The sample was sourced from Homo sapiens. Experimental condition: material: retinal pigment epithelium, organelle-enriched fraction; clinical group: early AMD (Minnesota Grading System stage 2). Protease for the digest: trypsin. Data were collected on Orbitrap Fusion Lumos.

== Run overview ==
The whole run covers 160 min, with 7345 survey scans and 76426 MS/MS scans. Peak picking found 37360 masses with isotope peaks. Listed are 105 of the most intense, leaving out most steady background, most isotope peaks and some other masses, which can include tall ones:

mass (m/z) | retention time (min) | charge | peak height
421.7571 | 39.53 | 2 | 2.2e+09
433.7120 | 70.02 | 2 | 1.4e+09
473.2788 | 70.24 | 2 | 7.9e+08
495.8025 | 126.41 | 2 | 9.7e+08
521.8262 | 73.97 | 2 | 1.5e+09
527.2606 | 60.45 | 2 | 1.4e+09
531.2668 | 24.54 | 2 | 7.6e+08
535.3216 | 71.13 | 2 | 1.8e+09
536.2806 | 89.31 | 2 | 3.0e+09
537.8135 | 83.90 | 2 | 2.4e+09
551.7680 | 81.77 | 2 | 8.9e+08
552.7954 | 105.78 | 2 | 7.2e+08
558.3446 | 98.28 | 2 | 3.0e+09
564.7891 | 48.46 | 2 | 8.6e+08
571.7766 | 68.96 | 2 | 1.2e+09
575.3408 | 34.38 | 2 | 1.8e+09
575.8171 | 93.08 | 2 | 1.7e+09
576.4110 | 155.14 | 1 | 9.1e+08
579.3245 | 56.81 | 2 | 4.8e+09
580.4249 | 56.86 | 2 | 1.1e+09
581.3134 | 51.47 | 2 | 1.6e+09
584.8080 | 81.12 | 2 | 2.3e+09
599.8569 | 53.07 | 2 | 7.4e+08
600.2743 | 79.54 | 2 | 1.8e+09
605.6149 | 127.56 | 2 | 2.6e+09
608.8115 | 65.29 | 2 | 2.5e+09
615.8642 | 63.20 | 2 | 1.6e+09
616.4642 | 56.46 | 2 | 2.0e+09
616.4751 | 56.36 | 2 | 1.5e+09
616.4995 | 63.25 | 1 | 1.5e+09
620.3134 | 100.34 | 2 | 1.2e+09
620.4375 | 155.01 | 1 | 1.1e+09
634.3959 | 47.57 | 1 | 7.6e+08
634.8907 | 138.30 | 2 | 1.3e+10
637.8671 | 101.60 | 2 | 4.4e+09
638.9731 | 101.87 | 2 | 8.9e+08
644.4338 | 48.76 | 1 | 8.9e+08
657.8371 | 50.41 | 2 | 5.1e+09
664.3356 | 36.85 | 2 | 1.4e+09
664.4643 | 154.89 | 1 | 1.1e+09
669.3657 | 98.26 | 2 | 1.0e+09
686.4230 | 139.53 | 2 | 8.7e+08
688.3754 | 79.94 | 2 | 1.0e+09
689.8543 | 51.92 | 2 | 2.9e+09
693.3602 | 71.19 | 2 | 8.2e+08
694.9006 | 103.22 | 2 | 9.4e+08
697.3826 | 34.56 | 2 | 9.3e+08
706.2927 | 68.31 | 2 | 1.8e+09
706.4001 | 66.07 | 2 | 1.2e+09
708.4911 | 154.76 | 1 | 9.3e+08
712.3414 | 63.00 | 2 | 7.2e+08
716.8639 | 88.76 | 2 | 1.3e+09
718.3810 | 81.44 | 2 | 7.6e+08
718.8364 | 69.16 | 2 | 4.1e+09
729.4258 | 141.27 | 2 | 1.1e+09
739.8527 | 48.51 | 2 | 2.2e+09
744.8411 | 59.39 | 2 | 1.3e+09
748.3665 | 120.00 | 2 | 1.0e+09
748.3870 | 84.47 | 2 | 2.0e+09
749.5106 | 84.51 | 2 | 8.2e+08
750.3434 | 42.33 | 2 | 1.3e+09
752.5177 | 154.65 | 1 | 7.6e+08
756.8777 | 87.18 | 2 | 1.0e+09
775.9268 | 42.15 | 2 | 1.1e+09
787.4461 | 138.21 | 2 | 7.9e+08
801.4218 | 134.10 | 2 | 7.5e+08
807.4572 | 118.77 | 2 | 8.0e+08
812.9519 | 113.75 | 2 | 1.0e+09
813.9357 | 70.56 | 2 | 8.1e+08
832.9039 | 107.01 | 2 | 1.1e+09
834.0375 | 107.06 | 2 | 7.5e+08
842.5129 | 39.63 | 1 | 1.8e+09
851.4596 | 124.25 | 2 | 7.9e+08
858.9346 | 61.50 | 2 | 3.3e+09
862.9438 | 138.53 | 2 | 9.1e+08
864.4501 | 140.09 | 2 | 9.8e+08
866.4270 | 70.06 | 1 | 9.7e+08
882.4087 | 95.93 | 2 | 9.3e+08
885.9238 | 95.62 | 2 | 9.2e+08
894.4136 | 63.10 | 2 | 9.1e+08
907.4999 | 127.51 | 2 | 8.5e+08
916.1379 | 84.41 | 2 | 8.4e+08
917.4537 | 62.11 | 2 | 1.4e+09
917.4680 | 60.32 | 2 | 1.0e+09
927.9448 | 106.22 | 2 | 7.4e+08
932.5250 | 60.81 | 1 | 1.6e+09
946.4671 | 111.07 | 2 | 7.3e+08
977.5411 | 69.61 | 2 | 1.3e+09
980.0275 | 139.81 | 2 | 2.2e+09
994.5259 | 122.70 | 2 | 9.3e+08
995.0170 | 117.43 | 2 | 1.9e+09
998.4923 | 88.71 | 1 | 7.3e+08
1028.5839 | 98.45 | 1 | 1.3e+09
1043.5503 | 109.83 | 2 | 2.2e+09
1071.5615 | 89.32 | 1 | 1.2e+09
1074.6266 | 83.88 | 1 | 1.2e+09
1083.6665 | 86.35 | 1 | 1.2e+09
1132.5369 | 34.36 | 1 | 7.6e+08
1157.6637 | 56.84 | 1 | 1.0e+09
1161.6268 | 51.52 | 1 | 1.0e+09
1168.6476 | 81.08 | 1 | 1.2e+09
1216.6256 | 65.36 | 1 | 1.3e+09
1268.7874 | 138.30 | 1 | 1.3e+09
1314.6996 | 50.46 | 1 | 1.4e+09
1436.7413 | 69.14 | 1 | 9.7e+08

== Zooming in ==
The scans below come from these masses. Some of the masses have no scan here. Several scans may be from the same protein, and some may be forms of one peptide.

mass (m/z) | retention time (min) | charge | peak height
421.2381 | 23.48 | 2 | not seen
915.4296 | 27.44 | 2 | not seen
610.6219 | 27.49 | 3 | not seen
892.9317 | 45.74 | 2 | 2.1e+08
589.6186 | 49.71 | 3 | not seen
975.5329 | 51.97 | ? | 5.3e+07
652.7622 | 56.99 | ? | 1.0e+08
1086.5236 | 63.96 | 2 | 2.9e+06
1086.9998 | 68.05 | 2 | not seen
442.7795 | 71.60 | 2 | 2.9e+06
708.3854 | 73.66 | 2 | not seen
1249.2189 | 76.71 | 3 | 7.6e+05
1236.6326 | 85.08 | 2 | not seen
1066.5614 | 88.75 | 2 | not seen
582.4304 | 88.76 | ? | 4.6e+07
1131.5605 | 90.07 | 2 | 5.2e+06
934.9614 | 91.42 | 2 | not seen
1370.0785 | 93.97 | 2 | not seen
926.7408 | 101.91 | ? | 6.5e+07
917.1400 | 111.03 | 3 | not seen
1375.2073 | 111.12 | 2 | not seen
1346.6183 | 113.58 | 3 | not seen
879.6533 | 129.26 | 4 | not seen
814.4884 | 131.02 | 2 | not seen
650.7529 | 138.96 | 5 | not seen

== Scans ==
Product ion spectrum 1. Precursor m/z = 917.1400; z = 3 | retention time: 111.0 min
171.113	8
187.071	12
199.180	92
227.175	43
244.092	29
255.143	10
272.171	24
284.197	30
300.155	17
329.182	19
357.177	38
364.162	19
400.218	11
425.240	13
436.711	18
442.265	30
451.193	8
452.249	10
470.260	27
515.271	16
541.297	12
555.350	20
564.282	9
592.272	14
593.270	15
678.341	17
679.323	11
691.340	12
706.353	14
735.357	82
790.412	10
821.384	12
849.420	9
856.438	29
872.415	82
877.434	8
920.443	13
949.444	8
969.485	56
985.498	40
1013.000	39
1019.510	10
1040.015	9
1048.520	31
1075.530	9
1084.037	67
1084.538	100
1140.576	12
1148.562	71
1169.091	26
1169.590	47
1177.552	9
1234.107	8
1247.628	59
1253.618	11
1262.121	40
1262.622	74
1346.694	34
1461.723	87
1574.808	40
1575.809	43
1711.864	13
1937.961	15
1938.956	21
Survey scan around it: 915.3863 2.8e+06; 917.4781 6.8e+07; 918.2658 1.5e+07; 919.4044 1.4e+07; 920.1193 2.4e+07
Peptide candidates:
1. ILGEGIAASPEHIDVVYLHGYGWPR, probability 99%
Explained peaks: 272.171 = y2+ +PR, 515.271 = y4+ +GW, 678.341 = y5+ +Y, 735.357 = y6+ +G, 872.415 = y7+ +H, 436.711 = y7++, 985.498 = y8+ +L, 1148.562 = y9+ +Y, 1247.628 = y10+ +V, 1346.694 = y11+ +V, 1461.723 = y12+ +D, 1574.808 = y13+ +I, 1711.864 = y14+ +H, 856.438 = y14++, 1937.961 = y16+ +PE, 969.485 = y16++, 1013.000 = y17++ +S, 1048.520 = y18++ +A, 1084.037 = y19++ +A, 1140.576 = y20++ +I, 1169.091 = y21++ +G, 1262.121 = y23++ +GE, 227.175 = b2+ +IL, 284.197 = b3+ +G, 470.260 = b5+ +EG, 255.143 = y2-NH3+, 1040.015 = y18-NH3++, 1075.530 = y19-NH3++, 1253.618 = y23-NH3++, 452.249 = b5-H2O+, 199.180 = a2+, 442.265 = a5+, 171.113 = LG internal, 187.071 = GE internal, 244.092 = GEG internal, 300.155 = LGE internal, 357.177 = LGEG internal, 364.162 = PEH internal, 451.193 = SPEH internal, 592.272 = PEHID internal, 691.340 = PEHIDV internal, 1084.538 = y19++ isotope, 1169.590 = y21++ isotope, 1262.622 = y23++ isotope, 1575.809 = y13+ isotope, 1938.956 = y16+ isotope

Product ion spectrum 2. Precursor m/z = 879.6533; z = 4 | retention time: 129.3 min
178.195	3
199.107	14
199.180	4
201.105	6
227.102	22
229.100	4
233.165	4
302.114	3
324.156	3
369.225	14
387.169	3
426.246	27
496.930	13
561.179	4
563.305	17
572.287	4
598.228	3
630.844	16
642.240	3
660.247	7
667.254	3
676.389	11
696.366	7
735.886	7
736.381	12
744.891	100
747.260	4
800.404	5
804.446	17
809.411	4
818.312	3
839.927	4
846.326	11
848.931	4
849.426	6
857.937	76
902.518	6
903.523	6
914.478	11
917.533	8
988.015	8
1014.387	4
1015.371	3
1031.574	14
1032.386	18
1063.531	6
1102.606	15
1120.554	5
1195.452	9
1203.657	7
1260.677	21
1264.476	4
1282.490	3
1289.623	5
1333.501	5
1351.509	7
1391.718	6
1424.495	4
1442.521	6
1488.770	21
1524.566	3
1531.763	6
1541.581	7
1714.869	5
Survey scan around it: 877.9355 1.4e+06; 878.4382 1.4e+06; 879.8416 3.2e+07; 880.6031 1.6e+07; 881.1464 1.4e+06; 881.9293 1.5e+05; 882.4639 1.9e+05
Peptide candidates:
1. VDSDDQWGEYSC[+57.0215]VFLPEPMGTANIQLHGPPR, probability 99%
Explained peaks: 369.225 = y3+ +PPR, 426.246 = y4+ +G, 563.305 = y5+ +H, 676.389 = y6+ +L, 804.446 = y7+ +Q, 917.533 = y8+ +I, 1031.574 = y9+ +N, 1102.606 = y10+ +A, 1203.657 = y11+ +T, 1260.677 = y12+ +G, 630.844 = y12++, 1391.718 = y13+ +M, 696.366 = y13++, 1488.770 = y14+ +P, 744.891 = y14++, 496.930 = y14+++, 809.411 = y15++ +E, 1714.869 = y16+ +P, 857.937 = y16++, 914.478 = y17++ +L, 988.015 = y18++ +F, 660.247 = b6+, 846.326 = b7+ +W, 1032.386 = b9+ +GE, 1195.452 = b10+ +Y, 1282.490 = b11+ +S, 1442.521 = b12+ +C[+57.0215], 1541.581 = b13+ +V, 735.886 = y14-H2O++, 736.381 = y14-NH3++, 800.404 = y15-H2O++, 848.931 = y16-H2O++, 849.426 = y16-NH3++, 642.240 = b6-H2O+, 1014.387 = b9-H2O+, 1015.371 = b9-NH3+, 1264.476 = b11-H2O+, 1424.495 = b12-H2O+, 1524.566 = b13-NH3+, 199.107 = PE-CO internal, 201.105 = PM-CO internal, 227.102 = PE internal, 229.100 = PM internal, 324.156 = PEP internal, 387.169 = PMGT internal

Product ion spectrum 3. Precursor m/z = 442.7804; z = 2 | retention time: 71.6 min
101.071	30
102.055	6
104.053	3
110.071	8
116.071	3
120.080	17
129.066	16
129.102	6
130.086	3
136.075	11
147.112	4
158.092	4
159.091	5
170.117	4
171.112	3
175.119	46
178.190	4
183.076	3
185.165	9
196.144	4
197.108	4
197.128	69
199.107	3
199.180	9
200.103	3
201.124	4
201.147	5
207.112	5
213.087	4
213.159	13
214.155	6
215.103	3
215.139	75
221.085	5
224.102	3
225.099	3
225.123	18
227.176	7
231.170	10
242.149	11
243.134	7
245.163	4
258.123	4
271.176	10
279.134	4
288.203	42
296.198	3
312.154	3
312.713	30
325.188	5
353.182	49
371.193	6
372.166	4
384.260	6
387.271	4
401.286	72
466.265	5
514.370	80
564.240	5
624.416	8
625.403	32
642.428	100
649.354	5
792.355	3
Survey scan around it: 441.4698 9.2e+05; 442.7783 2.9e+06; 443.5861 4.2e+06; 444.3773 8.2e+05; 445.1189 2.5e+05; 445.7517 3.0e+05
Peptide candidates:
1. EIQILLR, probability 98%
Explained peaks: 175.119 = y1+ +R, 288.203 = y2+ +L, 401.286 = y3+ +L, 514.370 = y4+ +I, 642.428 = y5+ +Q, 243.134 = b2+ +EI, 371.193 = b3+ +Q, 158.092 = y1-NH3+, 271.176 = y2-NH3+, 384.260 = y3-NH3+, 625.403 = y5-NH3+, 225.123 = b2-H2O+, 353.182 = b3-H2O+, 466.265 = b4-H2O+, 102.055 = a1+, 215.139 = a2+, 199.180 = IL-CO internal, 214.155 = IQ-CO internal, 227.176 = IL internal, 242.149 = IQ internal, 101.071 = Imm-Q

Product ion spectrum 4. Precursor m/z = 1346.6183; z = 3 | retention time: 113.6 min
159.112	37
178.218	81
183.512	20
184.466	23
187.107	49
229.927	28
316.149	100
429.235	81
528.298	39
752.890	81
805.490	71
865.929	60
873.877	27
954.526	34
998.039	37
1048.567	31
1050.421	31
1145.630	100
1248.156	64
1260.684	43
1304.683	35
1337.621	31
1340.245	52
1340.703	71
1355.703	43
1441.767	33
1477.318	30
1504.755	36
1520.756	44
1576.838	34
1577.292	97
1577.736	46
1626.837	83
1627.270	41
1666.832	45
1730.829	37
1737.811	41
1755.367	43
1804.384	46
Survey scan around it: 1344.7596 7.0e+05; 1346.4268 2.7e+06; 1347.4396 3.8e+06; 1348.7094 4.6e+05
Peptide candidates:
1. TEFKVDSDDQWGEYSC[+57.0215]VFLPEPM[+15.9949]GTANIQLHGPPR isolated at M+1, probability 50%
2. TEFKVDSDDQWGEYSC[+57.0215]VFLPEP[+15.9949]MGTANIQLHGPPR isolated at M+1, probability 10%
Too few site-determining ions to place the modification firmly.
Explained peaks (best match): 1260.684 = y12+, 1504.755 = y14+ +PM[+15.9949], 752.890 = y14++, 865.929 = y16++ +PE, 1737.811 = b30++

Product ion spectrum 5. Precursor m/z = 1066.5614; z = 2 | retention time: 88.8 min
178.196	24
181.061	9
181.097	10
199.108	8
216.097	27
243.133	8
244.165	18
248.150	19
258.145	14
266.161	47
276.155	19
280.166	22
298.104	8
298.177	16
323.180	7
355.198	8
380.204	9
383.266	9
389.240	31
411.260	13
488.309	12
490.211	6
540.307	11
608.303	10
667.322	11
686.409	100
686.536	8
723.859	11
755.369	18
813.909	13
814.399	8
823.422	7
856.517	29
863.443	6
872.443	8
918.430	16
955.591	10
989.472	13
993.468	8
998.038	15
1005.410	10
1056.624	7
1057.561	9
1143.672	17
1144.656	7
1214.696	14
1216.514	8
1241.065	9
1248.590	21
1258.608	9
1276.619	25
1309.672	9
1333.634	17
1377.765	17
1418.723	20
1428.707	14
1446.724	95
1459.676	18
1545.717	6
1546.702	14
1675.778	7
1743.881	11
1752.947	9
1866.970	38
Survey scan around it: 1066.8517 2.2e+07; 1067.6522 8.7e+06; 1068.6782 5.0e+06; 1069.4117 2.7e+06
Peptide candidates:
1. HKGGPMFYASTVGLPTVLEK, probability 99%
Explained peaks: 276.155 = y2+ +EK, 389.240 = y3+ +L, 488.309 = y4+ +V, 686.409 = y6+ +PT, 856.517 = y8+ +GL, 955.591 = y9+ +V, 1056.624 = y10+ +T, 1143.672 = y11+ +S, 1214.696 = y12+ +A, 1377.765 = y13+ +Y, 1752.947 = y16+ +PMF, 1866.970 = y18+ +GG, 998.038 = y19++ +K, 266.161 = b2+ +HK, 323.180 = b3+ +G, 380.204 = b4+ +G, 608.303 = b6+ +PM, 755.369 = b7+ +F, 918.430 = b8+ +Y, 989.472 = b9+ +A, 1276.619 = b12+ +STV, 1333.634 = b13+ +G, 667.322 = b13++, 1446.724 = b14+ +L, 723.859 = b14++, 1743.881 = b17+ +PTV, 872.443 = b17++, 258.145 = y2-H2O+, 248.150 = b2-H2O+, 1258.608 = b12-H2O+, 1428.707 = b14-H2O+, 813.909 = b16-H2O++, 814.399 = b16-NH3++, 863.443 = b17-H2O++, 1418.723 = a14+, 1057.561 = parent-H2O++, 181.097 = PT-H2O internal, 199.108 = PT internal, 243.133 = LE internal, 280.166 = PTV-H2O internal, 298.177 = PTV internal, 411.260 = LPTV internal, 540.307 = PTVLE internal

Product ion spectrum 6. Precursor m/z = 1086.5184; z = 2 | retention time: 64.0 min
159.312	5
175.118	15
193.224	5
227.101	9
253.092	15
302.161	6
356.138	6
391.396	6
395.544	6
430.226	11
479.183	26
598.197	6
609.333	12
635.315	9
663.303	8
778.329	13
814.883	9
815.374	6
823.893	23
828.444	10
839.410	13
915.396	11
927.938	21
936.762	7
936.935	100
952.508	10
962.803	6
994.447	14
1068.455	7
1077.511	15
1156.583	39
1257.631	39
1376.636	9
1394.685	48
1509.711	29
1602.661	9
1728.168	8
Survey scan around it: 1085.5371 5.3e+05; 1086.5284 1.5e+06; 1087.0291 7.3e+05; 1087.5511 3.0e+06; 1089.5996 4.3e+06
Peptide candidates:
1. IADPEHDHTGFLTEYVATR, probability 99%
Explained peaks: 175.118 = y1+ +R, 609.333 = y5+, 839.410 = y7+ +TE, 952.508 = y8+ +L, 1156.583 = y10+ +GF, 1257.631 = y11+ +T, 1394.685 = y12+ +H, 1509.711 = y13+ +D, 823.893 = y14++ +H, 936.935 = y16++ +PE, 994.447 = y17++ +D, 663.303 = b6+, 778.329 = b7+ +D, 915.396 = b8+ +H, 814.883 = y14-H2O++, 815.374 = y14-NH3++, 927.938 = y16-H2O++, 1077.511 = parent-H2O++, 227.101 = PE internal, 253.092 = HD internal, 479.183 = DPEH internal

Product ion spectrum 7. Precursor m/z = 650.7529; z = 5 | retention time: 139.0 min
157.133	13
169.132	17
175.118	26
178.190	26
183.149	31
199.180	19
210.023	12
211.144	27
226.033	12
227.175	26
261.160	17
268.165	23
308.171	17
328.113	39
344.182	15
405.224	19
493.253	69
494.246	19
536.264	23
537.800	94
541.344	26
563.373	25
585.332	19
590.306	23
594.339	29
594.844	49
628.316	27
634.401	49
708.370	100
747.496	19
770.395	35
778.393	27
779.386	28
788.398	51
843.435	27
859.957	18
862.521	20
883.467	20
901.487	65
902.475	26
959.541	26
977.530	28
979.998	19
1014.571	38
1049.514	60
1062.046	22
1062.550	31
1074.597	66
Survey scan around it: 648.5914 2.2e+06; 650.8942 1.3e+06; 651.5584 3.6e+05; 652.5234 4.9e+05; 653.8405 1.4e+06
Peptide candidates:
1. AVHANPPTLLLPVAHMLEVGDPDDLAFLRK, probability 99%
Explained peaks: 563.373 = y4+, 634.401 = y5+ +A, 747.496 = y6+ +L, 862.521 = y7+ +D, 977.530 = y8+ +D, 1074.597 = y9+ +P, 537.800 = y9++, 859.957 = y15++, 1062.046 = y19++, 708.370 = y19+++, 308.171 = b3+ +AVH, 493.253 = b5+ +AN, 590.306 = b6+ +P, 344.182 = b7++ +P, 788.398 = b8+ +T, 901.487 = b9+ +L, 1014.571 = b10+ +L, 959.541 = y8-H2O+, 770.395 = b8-H2O+, 883.467 = b9-H2O+, 183.149 = LP-CO internal, 199.180 = LL-CO internal, 211.144 = LP internal, 227.175 = LL internal, 261.160 = FL internal, 268.165 = PVA internal, 328.113 = DPD internal, 405.224 = PVAH internal, 536.264 = PVAHM internal, 1062.550 = y19++ isotope

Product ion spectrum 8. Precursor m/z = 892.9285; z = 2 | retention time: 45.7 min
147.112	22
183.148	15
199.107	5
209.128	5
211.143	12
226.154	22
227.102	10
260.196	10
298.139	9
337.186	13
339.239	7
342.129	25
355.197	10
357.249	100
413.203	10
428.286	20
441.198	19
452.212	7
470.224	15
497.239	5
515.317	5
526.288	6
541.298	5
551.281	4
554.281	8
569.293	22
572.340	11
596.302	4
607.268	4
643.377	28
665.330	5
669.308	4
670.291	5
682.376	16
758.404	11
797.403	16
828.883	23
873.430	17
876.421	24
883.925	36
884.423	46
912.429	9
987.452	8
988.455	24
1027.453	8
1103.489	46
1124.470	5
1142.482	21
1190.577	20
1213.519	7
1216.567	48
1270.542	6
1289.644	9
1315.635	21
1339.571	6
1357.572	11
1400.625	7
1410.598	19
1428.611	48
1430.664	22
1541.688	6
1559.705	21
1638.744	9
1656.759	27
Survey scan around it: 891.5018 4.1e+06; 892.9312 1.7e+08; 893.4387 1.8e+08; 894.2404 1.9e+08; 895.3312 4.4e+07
Peptide candidates:
1. KPEDVLDDDDAGSAPLK, probability 99%
Explained peaks: 147.112 = y1+ +K, 260.196 = y2+ +L, 357.249 = y3+ +P, 428.286 = y4+ +A, 515.317 = y5+ +S, 572.340 = y6+ +G, 643.377 = y7+ +A, 758.404 = y8+ +D, 873.430 = y9+ +D, 988.455 = y10+ +D, 1103.489 = y11+ +D, 1216.567 = y12+ +L, 1315.635 = y13+ +V, 1430.664 = y14+ +D, 1559.705 = y15+ +E, 1656.759 = y16+ +P, 828.883 = y16++, 226.154 = b2+ +KP, 355.197 = b3+ +E, 470.224 = b4+ +D, 569.293 = b5+ +V, 682.376 = b6+ +L, 797.403 = b7+ +D, 912.429 = b8+ +D, 1027.453 = b9+ +D, 1142.482 = b10+ +D, 1213.519 = b11+ +A, 607.268 = b11++, 1270.542 = b12+ +G, 1357.572 = b13+ +S, 1428.611 = b14+ +A, 1638.744 = b16+ +PL, 339.239 = y3-H2O+, 1541.688 = y15-H2O+, 209.128 = b2-NH3+, 337.186 = b3-H2O+, 452.212 = b4-H2O+, 551.281 = b5-H2O+, 1124.470 = b10-H2O+, 1339.571 = b13-H2O+, 670.291 = b13-H2O++, 1410.598 = b14-H2O+, 541.298 = a5+, 883.925 = parent-H2O++, 884.423 = parent-NH3++, 183.148 = PL-CO internal, 199.107 = PE-CO internal, 211.143 = PL internal, 227.102 = PE internal, 342.129 = PED internal, 441.198 = PEDV internal, 554.281 = PEDVL internal, 669.308 = PEDVLD internal

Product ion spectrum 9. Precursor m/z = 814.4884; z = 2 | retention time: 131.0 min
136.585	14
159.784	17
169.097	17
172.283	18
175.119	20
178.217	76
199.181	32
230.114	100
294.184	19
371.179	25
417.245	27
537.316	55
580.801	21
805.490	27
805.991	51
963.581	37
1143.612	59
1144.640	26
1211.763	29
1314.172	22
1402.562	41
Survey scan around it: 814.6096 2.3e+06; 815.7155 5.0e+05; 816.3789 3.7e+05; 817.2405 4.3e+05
Peptide candidates:
1. RTLLLSLLATEIER, probability 60%
Explained peaks: 175.119 = y1+ +R, 417.245 = y3+ +IE, 1144.640 = y10+, 805.490 = parent-H2O++, 805.991 = parent-NH3++

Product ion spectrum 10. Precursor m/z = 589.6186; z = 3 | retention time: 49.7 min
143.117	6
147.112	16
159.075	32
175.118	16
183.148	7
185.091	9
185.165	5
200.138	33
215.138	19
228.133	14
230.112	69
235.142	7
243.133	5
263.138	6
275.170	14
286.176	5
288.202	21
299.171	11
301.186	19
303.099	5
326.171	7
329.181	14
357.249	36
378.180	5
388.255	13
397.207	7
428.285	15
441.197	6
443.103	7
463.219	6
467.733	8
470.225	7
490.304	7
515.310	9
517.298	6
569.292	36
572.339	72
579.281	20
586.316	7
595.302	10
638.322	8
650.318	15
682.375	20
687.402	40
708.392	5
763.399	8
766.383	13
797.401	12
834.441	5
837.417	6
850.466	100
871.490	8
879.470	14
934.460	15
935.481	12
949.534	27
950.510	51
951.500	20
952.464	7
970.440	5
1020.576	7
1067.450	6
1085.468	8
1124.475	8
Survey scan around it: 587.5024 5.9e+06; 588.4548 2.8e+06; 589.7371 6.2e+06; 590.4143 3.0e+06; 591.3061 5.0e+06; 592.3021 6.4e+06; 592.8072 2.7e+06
Peptide candidates:
1. KPEDVLDDD[-18.0106]DAGSAPLK, probability 30%
2. KPEDVLDDDD[-18.0106]AGSAPLK, probability 30%
3. KPEDVLDD[-18.0106]DDAGSAPLK, probability 25%
Too few site-determining ions to place the modification firmly.
Explained peaks (best match): 147.112 = y1+ +K, 357.249 = y3+ +PL, 428.285 = y4+ +A, 515.310 = y5+ +S, 572.339 = y6+ +G, 970.440 = y10+, 1085.468 = y11+ +D, 470.225 = b4+, 569.292 = b5+ +V, 682.375 = b6+ +L, 797.401 = b7+ +D, 1124.475 = b10+ +DD[-18.0106]D, 837.417 = y9-H2O+, 1067.450 = y11-H2O+, 441.197 = PEDV internal, 443.103 = DDD[-18.0106]D internal

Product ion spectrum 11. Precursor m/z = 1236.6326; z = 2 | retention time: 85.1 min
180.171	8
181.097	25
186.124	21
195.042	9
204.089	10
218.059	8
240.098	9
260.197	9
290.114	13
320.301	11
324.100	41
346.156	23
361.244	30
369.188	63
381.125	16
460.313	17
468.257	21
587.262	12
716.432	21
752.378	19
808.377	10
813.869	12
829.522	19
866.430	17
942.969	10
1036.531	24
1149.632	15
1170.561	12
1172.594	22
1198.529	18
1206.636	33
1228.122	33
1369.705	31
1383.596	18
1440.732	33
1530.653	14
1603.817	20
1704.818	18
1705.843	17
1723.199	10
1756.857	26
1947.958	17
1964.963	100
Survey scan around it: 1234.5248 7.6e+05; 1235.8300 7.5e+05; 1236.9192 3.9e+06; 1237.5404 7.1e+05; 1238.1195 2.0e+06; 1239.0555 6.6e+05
Peptide candidates:
1. WEDRGPSGQGQGQFLIQQVTLK, probability 90%
Explained peaks: 260.197 = y2+ +LK, 361.244 = y3+ +T, 460.313 = y4+ +V, 716.432 = y6+ +QQ, 829.522 = y7+ +I, 587.262 = b4+, 1198.529 = b11+, 1383.596 = b13+ +GQ, 1530.653 = b14+ +F, 1756.857 = b16+ +LI, 942.969 = b17++ +Q, 813.869 = b15-NH3++, 1228.122 = parent-NH3++

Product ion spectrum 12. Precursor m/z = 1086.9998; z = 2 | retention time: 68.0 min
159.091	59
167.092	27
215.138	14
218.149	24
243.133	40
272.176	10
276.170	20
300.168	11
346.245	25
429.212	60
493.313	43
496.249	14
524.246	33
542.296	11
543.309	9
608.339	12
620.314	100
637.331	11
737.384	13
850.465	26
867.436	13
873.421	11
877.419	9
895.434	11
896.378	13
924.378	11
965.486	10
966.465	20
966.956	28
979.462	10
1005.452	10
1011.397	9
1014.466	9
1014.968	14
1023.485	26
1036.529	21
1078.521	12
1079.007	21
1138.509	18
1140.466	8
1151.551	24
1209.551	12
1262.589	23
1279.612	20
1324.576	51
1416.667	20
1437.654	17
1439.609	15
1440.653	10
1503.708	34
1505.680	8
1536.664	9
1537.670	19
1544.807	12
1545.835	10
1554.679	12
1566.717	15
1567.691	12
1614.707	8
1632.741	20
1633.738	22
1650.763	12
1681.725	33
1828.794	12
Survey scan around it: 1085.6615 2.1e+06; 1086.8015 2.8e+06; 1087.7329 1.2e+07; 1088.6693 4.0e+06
Peptide candidates:
1. SELH[+57.0215]IENLNMEADPGQYR, probability 35%
Explained peaks: 620.314 = y5+, 1536.664 = y13+, 524.246 = b4+, 637.331 = b5+ +I, 1632.741 = b14-H2O+, 496.249 = a4+, 1633.738 = b14-H2O+ isotope

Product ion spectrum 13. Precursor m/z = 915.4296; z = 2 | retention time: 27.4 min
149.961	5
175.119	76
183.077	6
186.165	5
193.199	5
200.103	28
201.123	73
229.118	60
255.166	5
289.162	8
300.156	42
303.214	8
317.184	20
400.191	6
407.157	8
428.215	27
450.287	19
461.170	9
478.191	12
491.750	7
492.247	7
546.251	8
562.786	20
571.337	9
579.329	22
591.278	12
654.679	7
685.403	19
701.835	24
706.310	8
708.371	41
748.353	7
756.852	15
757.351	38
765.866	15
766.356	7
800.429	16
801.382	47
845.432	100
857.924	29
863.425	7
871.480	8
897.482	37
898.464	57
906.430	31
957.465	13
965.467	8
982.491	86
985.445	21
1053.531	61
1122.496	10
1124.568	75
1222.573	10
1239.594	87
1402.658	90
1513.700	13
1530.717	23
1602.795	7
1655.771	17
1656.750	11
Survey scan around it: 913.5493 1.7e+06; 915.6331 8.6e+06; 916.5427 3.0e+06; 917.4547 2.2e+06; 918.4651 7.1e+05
Peptide candidates:
1. DLAQYDAAHHEEFKR, probability 99%
Explained peaks: 175.119 = y1+ +R, 303.214 = y2+ +K, 450.287 = y3+ +F, 579.329 = y4+ +E, 708.371 = y5+ +E, 845.432 = y6+ +H, 982.491 = y7+ +H, 491.750 = y7++, 1053.531 = y8+ +A, 1124.568 = y9+ +A, 562.786 = y9++, 1239.594 = y10+ +D, 1402.658 = y11+ +Y, 701.835 = y11++, 1530.717 = y12+ +Q, 765.866 = y12++, 801.382 = y13++ +A, 857.924 = y14++ +L, 229.118 = b2+ +DL, 300.156 = b3+ +A, 428.215 = b4+ +Q, 591.278 = b5+ +Y, 706.310 = b6+ +D, 985.445 = b9+ +AAH, 1122.496 = b10+ +H, 1655.771 = b14+, 965.467 = y7-NH3+, 1222.573 = y10-NH3+, 1513.700 = y12-NH3+, 756.852 = y12-H2O++, 757.351 = y12-NH3++, 201.123 = a2+, 906.430 = parent-H2O++, 200.103 = AQ internal, 407.157 = QYD internal, 492.247 = y7++ isotope

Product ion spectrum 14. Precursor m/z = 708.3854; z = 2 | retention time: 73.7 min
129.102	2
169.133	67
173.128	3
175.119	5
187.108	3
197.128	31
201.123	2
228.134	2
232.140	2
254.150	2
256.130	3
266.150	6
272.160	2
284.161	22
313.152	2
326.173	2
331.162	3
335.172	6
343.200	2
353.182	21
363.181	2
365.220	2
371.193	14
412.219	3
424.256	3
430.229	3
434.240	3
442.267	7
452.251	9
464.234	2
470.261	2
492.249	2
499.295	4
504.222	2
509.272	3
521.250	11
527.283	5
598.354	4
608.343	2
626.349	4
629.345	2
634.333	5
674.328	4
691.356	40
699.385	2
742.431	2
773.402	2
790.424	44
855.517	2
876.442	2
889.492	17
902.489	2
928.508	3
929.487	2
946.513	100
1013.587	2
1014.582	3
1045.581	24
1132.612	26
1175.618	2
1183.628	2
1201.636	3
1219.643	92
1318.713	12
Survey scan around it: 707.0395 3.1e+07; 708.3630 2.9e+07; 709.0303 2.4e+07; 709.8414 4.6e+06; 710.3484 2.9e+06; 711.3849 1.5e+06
Peptide candidates:
1. PVSSVGVVGLGTMGR, probability 99%
Explained peaks: 175.119 = y1+ +R, 232.140 = y2+ +G, 363.181 = y3+ +M, 521.250 = y5+ +GT, 634.333 = y6+ +L, 691.356 = y7+ +G, 790.424 = y8+ +V, 889.492 = y9+ +V, 946.513 = y10+ +G, 1045.581 = y11+ +V, 1132.612 = y12+ +S, 1219.643 = y13+ +S, 1318.713 = y14+ +V, 197.128 = b2+ +PV, 284.161 = b3+ +S, 371.193 = b4+ +S, 470.261 = b5+ +V, 527.283 = b6+ +G, 626.349 = b7+ +V, 504.222 = y5-NH3+, 674.328 = y7-NH3+, 773.402 = y8-NH3+, 928.508 = y10-H2O+, 929.487 = y10-NH3+, 1201.636 = y13-H2O+, 266.150 = b3-H2O+, 353.182 = b4-H2O+, 452.251 = b5-H2O+, 509.272 = b6-H2O+, 608.343 = b7-H2O+, 169.133 = a2+, 343.200 = a4+, 442.267 = a5+, 598.354 = a7+, 699.385 = parent-H2O++, 187.108 = VS internal, 228.134 = GLG internal, 254.150 = LGT-H2O internal, 272.160 = LGT internal, 331.162 = SSVG internal

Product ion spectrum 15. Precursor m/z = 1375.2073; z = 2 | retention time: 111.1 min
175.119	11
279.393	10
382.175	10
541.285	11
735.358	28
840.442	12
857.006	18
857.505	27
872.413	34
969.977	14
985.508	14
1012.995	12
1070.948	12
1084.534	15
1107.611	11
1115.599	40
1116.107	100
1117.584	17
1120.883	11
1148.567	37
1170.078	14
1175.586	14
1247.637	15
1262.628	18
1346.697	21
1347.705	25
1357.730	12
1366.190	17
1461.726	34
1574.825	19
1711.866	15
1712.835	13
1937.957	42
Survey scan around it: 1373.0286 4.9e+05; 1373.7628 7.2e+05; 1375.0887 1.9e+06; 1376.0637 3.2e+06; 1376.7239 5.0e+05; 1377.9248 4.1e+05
Same neutral mass as scan 1, in a different charge state and at about the same time. The peaks in common include that scan's y9+, y10+, y11+, y12+, y13+, y14+, y16+ and y17++.
Peptide candidates:
1. ILGEGIAASPEHIDVVYLHGYGWPR, probability 99%
Explained peaks: 175.119 = y1+ +R, 735.358 = y6+, 872.413 = y7+ +H, 985.508 = y8+ +L, 1148.567 = y9+ +Y, 1247.637 = y10+ +V, 1346.697 = y11+ +V, 1461.726 = y12+ +D, 1574.825 = y13+ +I, 1711.866 = y14+ +H, 1937.957 = y16+ +PE, 1012.995 = y17++ +S, 1175.586 = b12+, 1366.190 = parent-H2O++, 1347.705 = y11+ isotope

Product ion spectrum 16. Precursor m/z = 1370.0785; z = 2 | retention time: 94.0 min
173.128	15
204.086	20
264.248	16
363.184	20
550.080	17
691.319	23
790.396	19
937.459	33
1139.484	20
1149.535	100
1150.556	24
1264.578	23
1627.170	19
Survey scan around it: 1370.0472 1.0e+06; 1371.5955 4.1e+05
Peptide candidates:
1. SIAQDDAGADDWETDPDFVNDVSEK, probability 90%
Explained peaks: 363.184 = y3+ +SEK, 691.319 = y6+ +NDV, 790.396 = y7+ +V, 937.459 = y8+ +F, 1149.535 = y10+ +PD, 1264.578 = y11+ +D, 173.128 = a2+

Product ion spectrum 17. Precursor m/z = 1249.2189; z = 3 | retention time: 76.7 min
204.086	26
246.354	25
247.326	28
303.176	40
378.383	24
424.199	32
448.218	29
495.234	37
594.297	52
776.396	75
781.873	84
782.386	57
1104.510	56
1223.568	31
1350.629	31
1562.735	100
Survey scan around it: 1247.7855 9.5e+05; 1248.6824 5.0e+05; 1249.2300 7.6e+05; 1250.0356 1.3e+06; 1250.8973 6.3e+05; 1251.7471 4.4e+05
Peptide candidates:
1. ASAGHAVSIAQDDAGADDWETDPDFVNDVSEKEQR, probability 60%
Explained peaks: 303.176 = y2+ +QR, 776.396 = y6+, 1104.510 = y9+ +NDV, 1562.735 = y13+, 781.873 = y13++, 424.199 = b5+, 495.234 = b6+ +A, 594.297 = b7+ +V, 1223.568 = b13+

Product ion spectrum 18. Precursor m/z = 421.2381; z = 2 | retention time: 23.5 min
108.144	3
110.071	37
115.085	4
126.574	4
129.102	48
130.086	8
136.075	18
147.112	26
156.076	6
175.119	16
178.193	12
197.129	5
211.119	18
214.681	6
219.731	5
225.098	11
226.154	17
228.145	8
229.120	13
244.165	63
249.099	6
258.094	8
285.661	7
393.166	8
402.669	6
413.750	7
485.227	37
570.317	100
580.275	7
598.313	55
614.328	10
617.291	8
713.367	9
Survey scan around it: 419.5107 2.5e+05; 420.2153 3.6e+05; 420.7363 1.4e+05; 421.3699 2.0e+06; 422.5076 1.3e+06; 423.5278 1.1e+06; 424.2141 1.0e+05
Peptide candidates:
1. ARPC[+57.0215]IPK, probability 95%
Explained peaks: 147.112 = y1+ +K, 244.165 = y2+ +P, 614.328 = y5+ +PC[+57.0215]I, 228.145 = b2+ +AR, 485.227 = b4+ +PC[+57.0215], 598.313 = b5+ +I, 129.102 = y1-H2O+, 130.086 = y1-NH3+, 226.154 = y2-H2O+, 211.119 = b2-NH3+, 570.317 = a5+

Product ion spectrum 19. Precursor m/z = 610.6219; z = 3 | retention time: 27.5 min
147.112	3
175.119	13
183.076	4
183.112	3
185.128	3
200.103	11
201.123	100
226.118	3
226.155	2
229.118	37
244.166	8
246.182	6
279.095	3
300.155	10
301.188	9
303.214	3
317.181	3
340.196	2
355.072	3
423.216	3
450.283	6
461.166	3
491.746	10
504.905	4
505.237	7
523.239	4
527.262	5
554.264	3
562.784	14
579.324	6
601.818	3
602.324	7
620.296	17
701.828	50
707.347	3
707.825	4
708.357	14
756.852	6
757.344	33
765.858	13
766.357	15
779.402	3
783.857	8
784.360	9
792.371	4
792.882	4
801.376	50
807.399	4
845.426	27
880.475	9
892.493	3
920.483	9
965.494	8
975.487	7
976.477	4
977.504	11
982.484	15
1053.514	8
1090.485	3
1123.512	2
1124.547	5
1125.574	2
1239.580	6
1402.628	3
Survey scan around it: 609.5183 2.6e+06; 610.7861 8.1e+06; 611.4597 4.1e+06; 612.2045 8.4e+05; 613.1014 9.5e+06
Same neutral mass as scan 13, at another charge and at about the same time. The peaks in common include that scan's y7++, y8+, y9+, y9++, y10+, y11++, y12++ and y13++.
Peptide candidates:
1. DLAQYDAAHHEEFKR, probability 99%
Explained peaks: 175.119 = y1+ +R, 303.214 = y2+ +K, 450.283 = y3+ +F, 579.324 = y4+ +E, 845.426 = y6+ +HE, 423.216 = y6++, 982.484 = y7+ +H, 491.746 = y7++, 1053.514 = y8+ +A, 527.262 = y8++, 1124.547 = y9+ +A, 562.784 = y9++, 1239.580 = y10+ +D, 620.296 = y10++, 701.828 = y11++ +Y, 765.858 = y12++ +Q, 801.376 = y13++ +A, 229.118 = b2+ +DL, 300.155 = b3+ +A, 554.264 = y9-NH3++, 756.852 = y12-H2O++, 757.344 = y12-NH3++, 792.371 = y13-H2O++, 201.123 = a2+, 185.128 = LA internal, 200.103 = AQ internal, 279.095 = YD internal, 766.357 = y12++ isotope

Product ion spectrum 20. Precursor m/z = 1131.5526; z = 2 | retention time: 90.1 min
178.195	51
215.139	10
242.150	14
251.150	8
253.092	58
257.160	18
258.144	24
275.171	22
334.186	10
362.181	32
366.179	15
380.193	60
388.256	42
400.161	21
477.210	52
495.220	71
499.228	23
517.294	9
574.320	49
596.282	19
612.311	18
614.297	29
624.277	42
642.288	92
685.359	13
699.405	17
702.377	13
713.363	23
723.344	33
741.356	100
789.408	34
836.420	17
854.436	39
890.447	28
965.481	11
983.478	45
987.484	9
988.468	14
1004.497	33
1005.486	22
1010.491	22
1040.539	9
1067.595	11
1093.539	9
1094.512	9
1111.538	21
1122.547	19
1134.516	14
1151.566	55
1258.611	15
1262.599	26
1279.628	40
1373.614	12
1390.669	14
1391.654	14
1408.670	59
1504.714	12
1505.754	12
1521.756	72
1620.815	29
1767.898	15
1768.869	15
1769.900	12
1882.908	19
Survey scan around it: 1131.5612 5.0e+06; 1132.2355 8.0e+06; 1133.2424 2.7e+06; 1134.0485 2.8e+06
Peptide candidates:
1. EIHDFVLEQFNTSQGELQK, probability 99%
Explained peaks: 275.171 = y2+ +QK, 388.256 = y3+ +L, 517.294 = y4+ +E, 574.320 = y5+ +G, 702.377 = y6+ +Q, 789.408 = y7+ +S, 890.447 = y8+ +T, 1004.497 = y9+ +N, 1151.566 = y10+ +F, 1279.628 = y11+ +Q, 1408.670 = y12+ +E, 1521.756 = y13+ +L, 1620.815 = y14+ +V, 1767.898 = y15+ +F, 1882.908 = y16+ +D, 1010.491 = y17++ +H, 380.193 = b3+ +EIH, 495.220 = b4+ +D, 642.288 = b5+ +F, 741.356 = b6+ +V, 854.436 = b7+ +L, 983.478 = b8+ +E, 1111.538 = b9+ +Q, 1258.611 = b10+ +F, 257.160 = y2-H2O+, 258.144 = y2-NH3+, 685.359 = y6-NH3+, 987.484 = y9-NH3+, 1262.599 = y11-NH3+, 1390.669 = y12-H2O+, 1391.654 = y12-NH3+, 1504.714 = y13-NH3+, 362.181 = b3-H2O+, 477.210 = b4-H2O+, 624.277 = b5-H2O+, 723.344 = b6-H2O+, 836.420 = b7-H2O+, 965.481 = b8-H2O+, 1093.539 = b9-H2O+, 1094.512 = b9-NH3+, 215.139 = a2+, 614.297 = a5+, 713.363 = a6+, 1122.547 = parent-H2O++, 242.150 = LQ internal, 251.150 = IH internal, 253.092 = HD internal, 366.179 = IHD internal, 400.161 = HDF internal, 499.228 = HDFV internal

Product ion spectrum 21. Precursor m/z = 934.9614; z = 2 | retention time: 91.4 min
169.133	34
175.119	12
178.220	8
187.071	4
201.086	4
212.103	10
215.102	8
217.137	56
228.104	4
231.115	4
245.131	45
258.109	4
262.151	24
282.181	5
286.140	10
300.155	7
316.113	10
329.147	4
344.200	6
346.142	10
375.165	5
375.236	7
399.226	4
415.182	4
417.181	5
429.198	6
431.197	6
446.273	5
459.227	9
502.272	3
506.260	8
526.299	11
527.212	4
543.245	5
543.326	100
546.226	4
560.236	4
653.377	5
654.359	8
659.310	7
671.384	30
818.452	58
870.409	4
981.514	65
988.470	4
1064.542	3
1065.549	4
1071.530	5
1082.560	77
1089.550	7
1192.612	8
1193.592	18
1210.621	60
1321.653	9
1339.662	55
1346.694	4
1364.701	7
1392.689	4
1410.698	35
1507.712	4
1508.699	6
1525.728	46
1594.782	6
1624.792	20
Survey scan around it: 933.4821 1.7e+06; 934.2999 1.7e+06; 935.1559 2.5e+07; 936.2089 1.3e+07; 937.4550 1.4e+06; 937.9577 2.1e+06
Peptide candidates:
1. LMVDAEQTYFQPAISR, probability 99%
Explained peaks: 175.119 = y1+ +R, 262.151 = y2+ +S, 375.236 = y3+ +I, 446.273 = y4+ +A, 543.326 = y5+ +P, 671.384 = y6+ +Q, 818.452 = y7+ +F, 981.514 = y8+ +Y, 1082.560 = y9+ +T, 1210.621 = y10+ +Q, 1339.662 = y11+ +E, 1410.698 = y12+ +A, 1525.728 = y13+ +D, 1624.792 = y14+ +V, 245.131 = b2+ +LM, 344.200 = b3+ +V, 459.227 = b4+ +D, 659.310 = b6+ +AE, 526.299 = y5-NH3+, 653.377 = y6-H2O+, 654.359 = y6-NH3+, 1192.612 = y10-H2O+, 1193.592 = y10-NH3+, 1321.653 = y11-H2O+, 1392.689 = y12-H2O+, 1507.712 = y13-H2O+, 1508.699 = y13-NH3+, 870.409 = b8-H2O+, 217.137 = a2+, 187.071 = DA internal, 201.086 = AE internal, 215.102 = VD internal, 231.115 = MV internal, 258.109 = EQ internal, 282.181 = PAI internal, 286.140 = VDA internal, 316.113 = DAE internal, 329.147 = AEQ internal, 346.142 = MVD internal, 415.182 = VDAE internal, 417.181 = MVDA internal

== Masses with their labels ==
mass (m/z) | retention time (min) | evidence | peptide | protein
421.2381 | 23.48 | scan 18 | ARPC[+57.0215]IPK | GBA1
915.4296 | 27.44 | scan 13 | DLAQYDAAHHEEFKR | NUCB1
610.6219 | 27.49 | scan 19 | DLAQYDAAHHEEFKR | NUCB1
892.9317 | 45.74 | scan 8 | KPEDVLDDDDAGSAPLK | BSG
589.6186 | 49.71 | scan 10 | KPEDVLDDD[-18.0106]DAGSAPLK (site uncertain) | BSG
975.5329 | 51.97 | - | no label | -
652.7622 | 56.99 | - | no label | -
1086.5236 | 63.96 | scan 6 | IADPEHDHTGFLTEYVATR | MAPK3
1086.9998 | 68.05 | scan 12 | SELH[+57.0215]IENLNMEADPGQYR (only a guess) | BSG, if the peptide is right
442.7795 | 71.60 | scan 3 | EIQILLR | MAPK3 (or a close relative)
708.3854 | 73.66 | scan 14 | PVSSVGVVGLGTMGR | EHHADH
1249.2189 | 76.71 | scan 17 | ASAGHAVSIAQDDAGADDWETDPDFVNDVSEKEQR (uncertain) | CTTN, if the peptide is right
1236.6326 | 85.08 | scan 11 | WEDRGPSGQGQGQFLIQQVTLK | MOGS
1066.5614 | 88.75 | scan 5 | HKGGPMFYASTVGLPTVLEK | EHHADH
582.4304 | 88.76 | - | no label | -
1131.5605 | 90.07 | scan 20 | EIHDFVLEQFNTSQGELQK | PI4KA
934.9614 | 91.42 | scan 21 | LMVDAEQTYFQPAISR | PRODH
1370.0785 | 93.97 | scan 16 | SIAQDDAGADDWETDPDFVNDVSEK | CTTN
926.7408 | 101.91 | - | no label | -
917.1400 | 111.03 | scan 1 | ILGEGIAASPEHIDVVYLHGYGWPR | EHHADH
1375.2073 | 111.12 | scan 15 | ILGEGIAASPEHIDVVYLHGYGWPR | EHHADH
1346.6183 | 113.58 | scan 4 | TEFKVDSDDQWGEYSC[+57.0215]VFLPEPM[+15.9949]GTANIQLHGPPR isolated at M+1 (uncertain) | BSG, if the peptide is right
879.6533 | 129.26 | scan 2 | VDSDDQWGEYSC[+57.0215]VFLPEPMGTANIQLHGPPR | BSG
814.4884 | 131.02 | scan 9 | RTLLLSLLATEIER (uncertain) | PI4KA, if the peptide is right
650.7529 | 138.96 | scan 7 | AVHANPPTLLLPVAHMLEVGDPDDLAFLRK | MOGS

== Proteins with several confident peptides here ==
- Scans 1, 5, 14 and 15: 3 peptides of Peroxisomal bifunctional enzyme (EHHADH, Q08426). These scans cover residues 296-310 and 634-678 of its 723 residues.
- Scans 2, 8 and 10: 2 peptides of Basigin (BSG, P35613). These scans cover residues 192-222 and 350-366 of its 385 residues. Scans 4 and 12 may belong here too.
- Scans 3 and 6: 2 peptides of Mitogen-activated protein kinase 3 (MAPK3, P27361). These scans cover residues 88-94 and 190-208 of its 379 residues. 1 of the peptides could also come from a close relative.
- Scans 7 and 11: 2 peptides of Mannosyl-oligosaccharide glucosidase (MOGS, Q13724). These scans cover residues 306-327 and 507-536 of its 837 residues.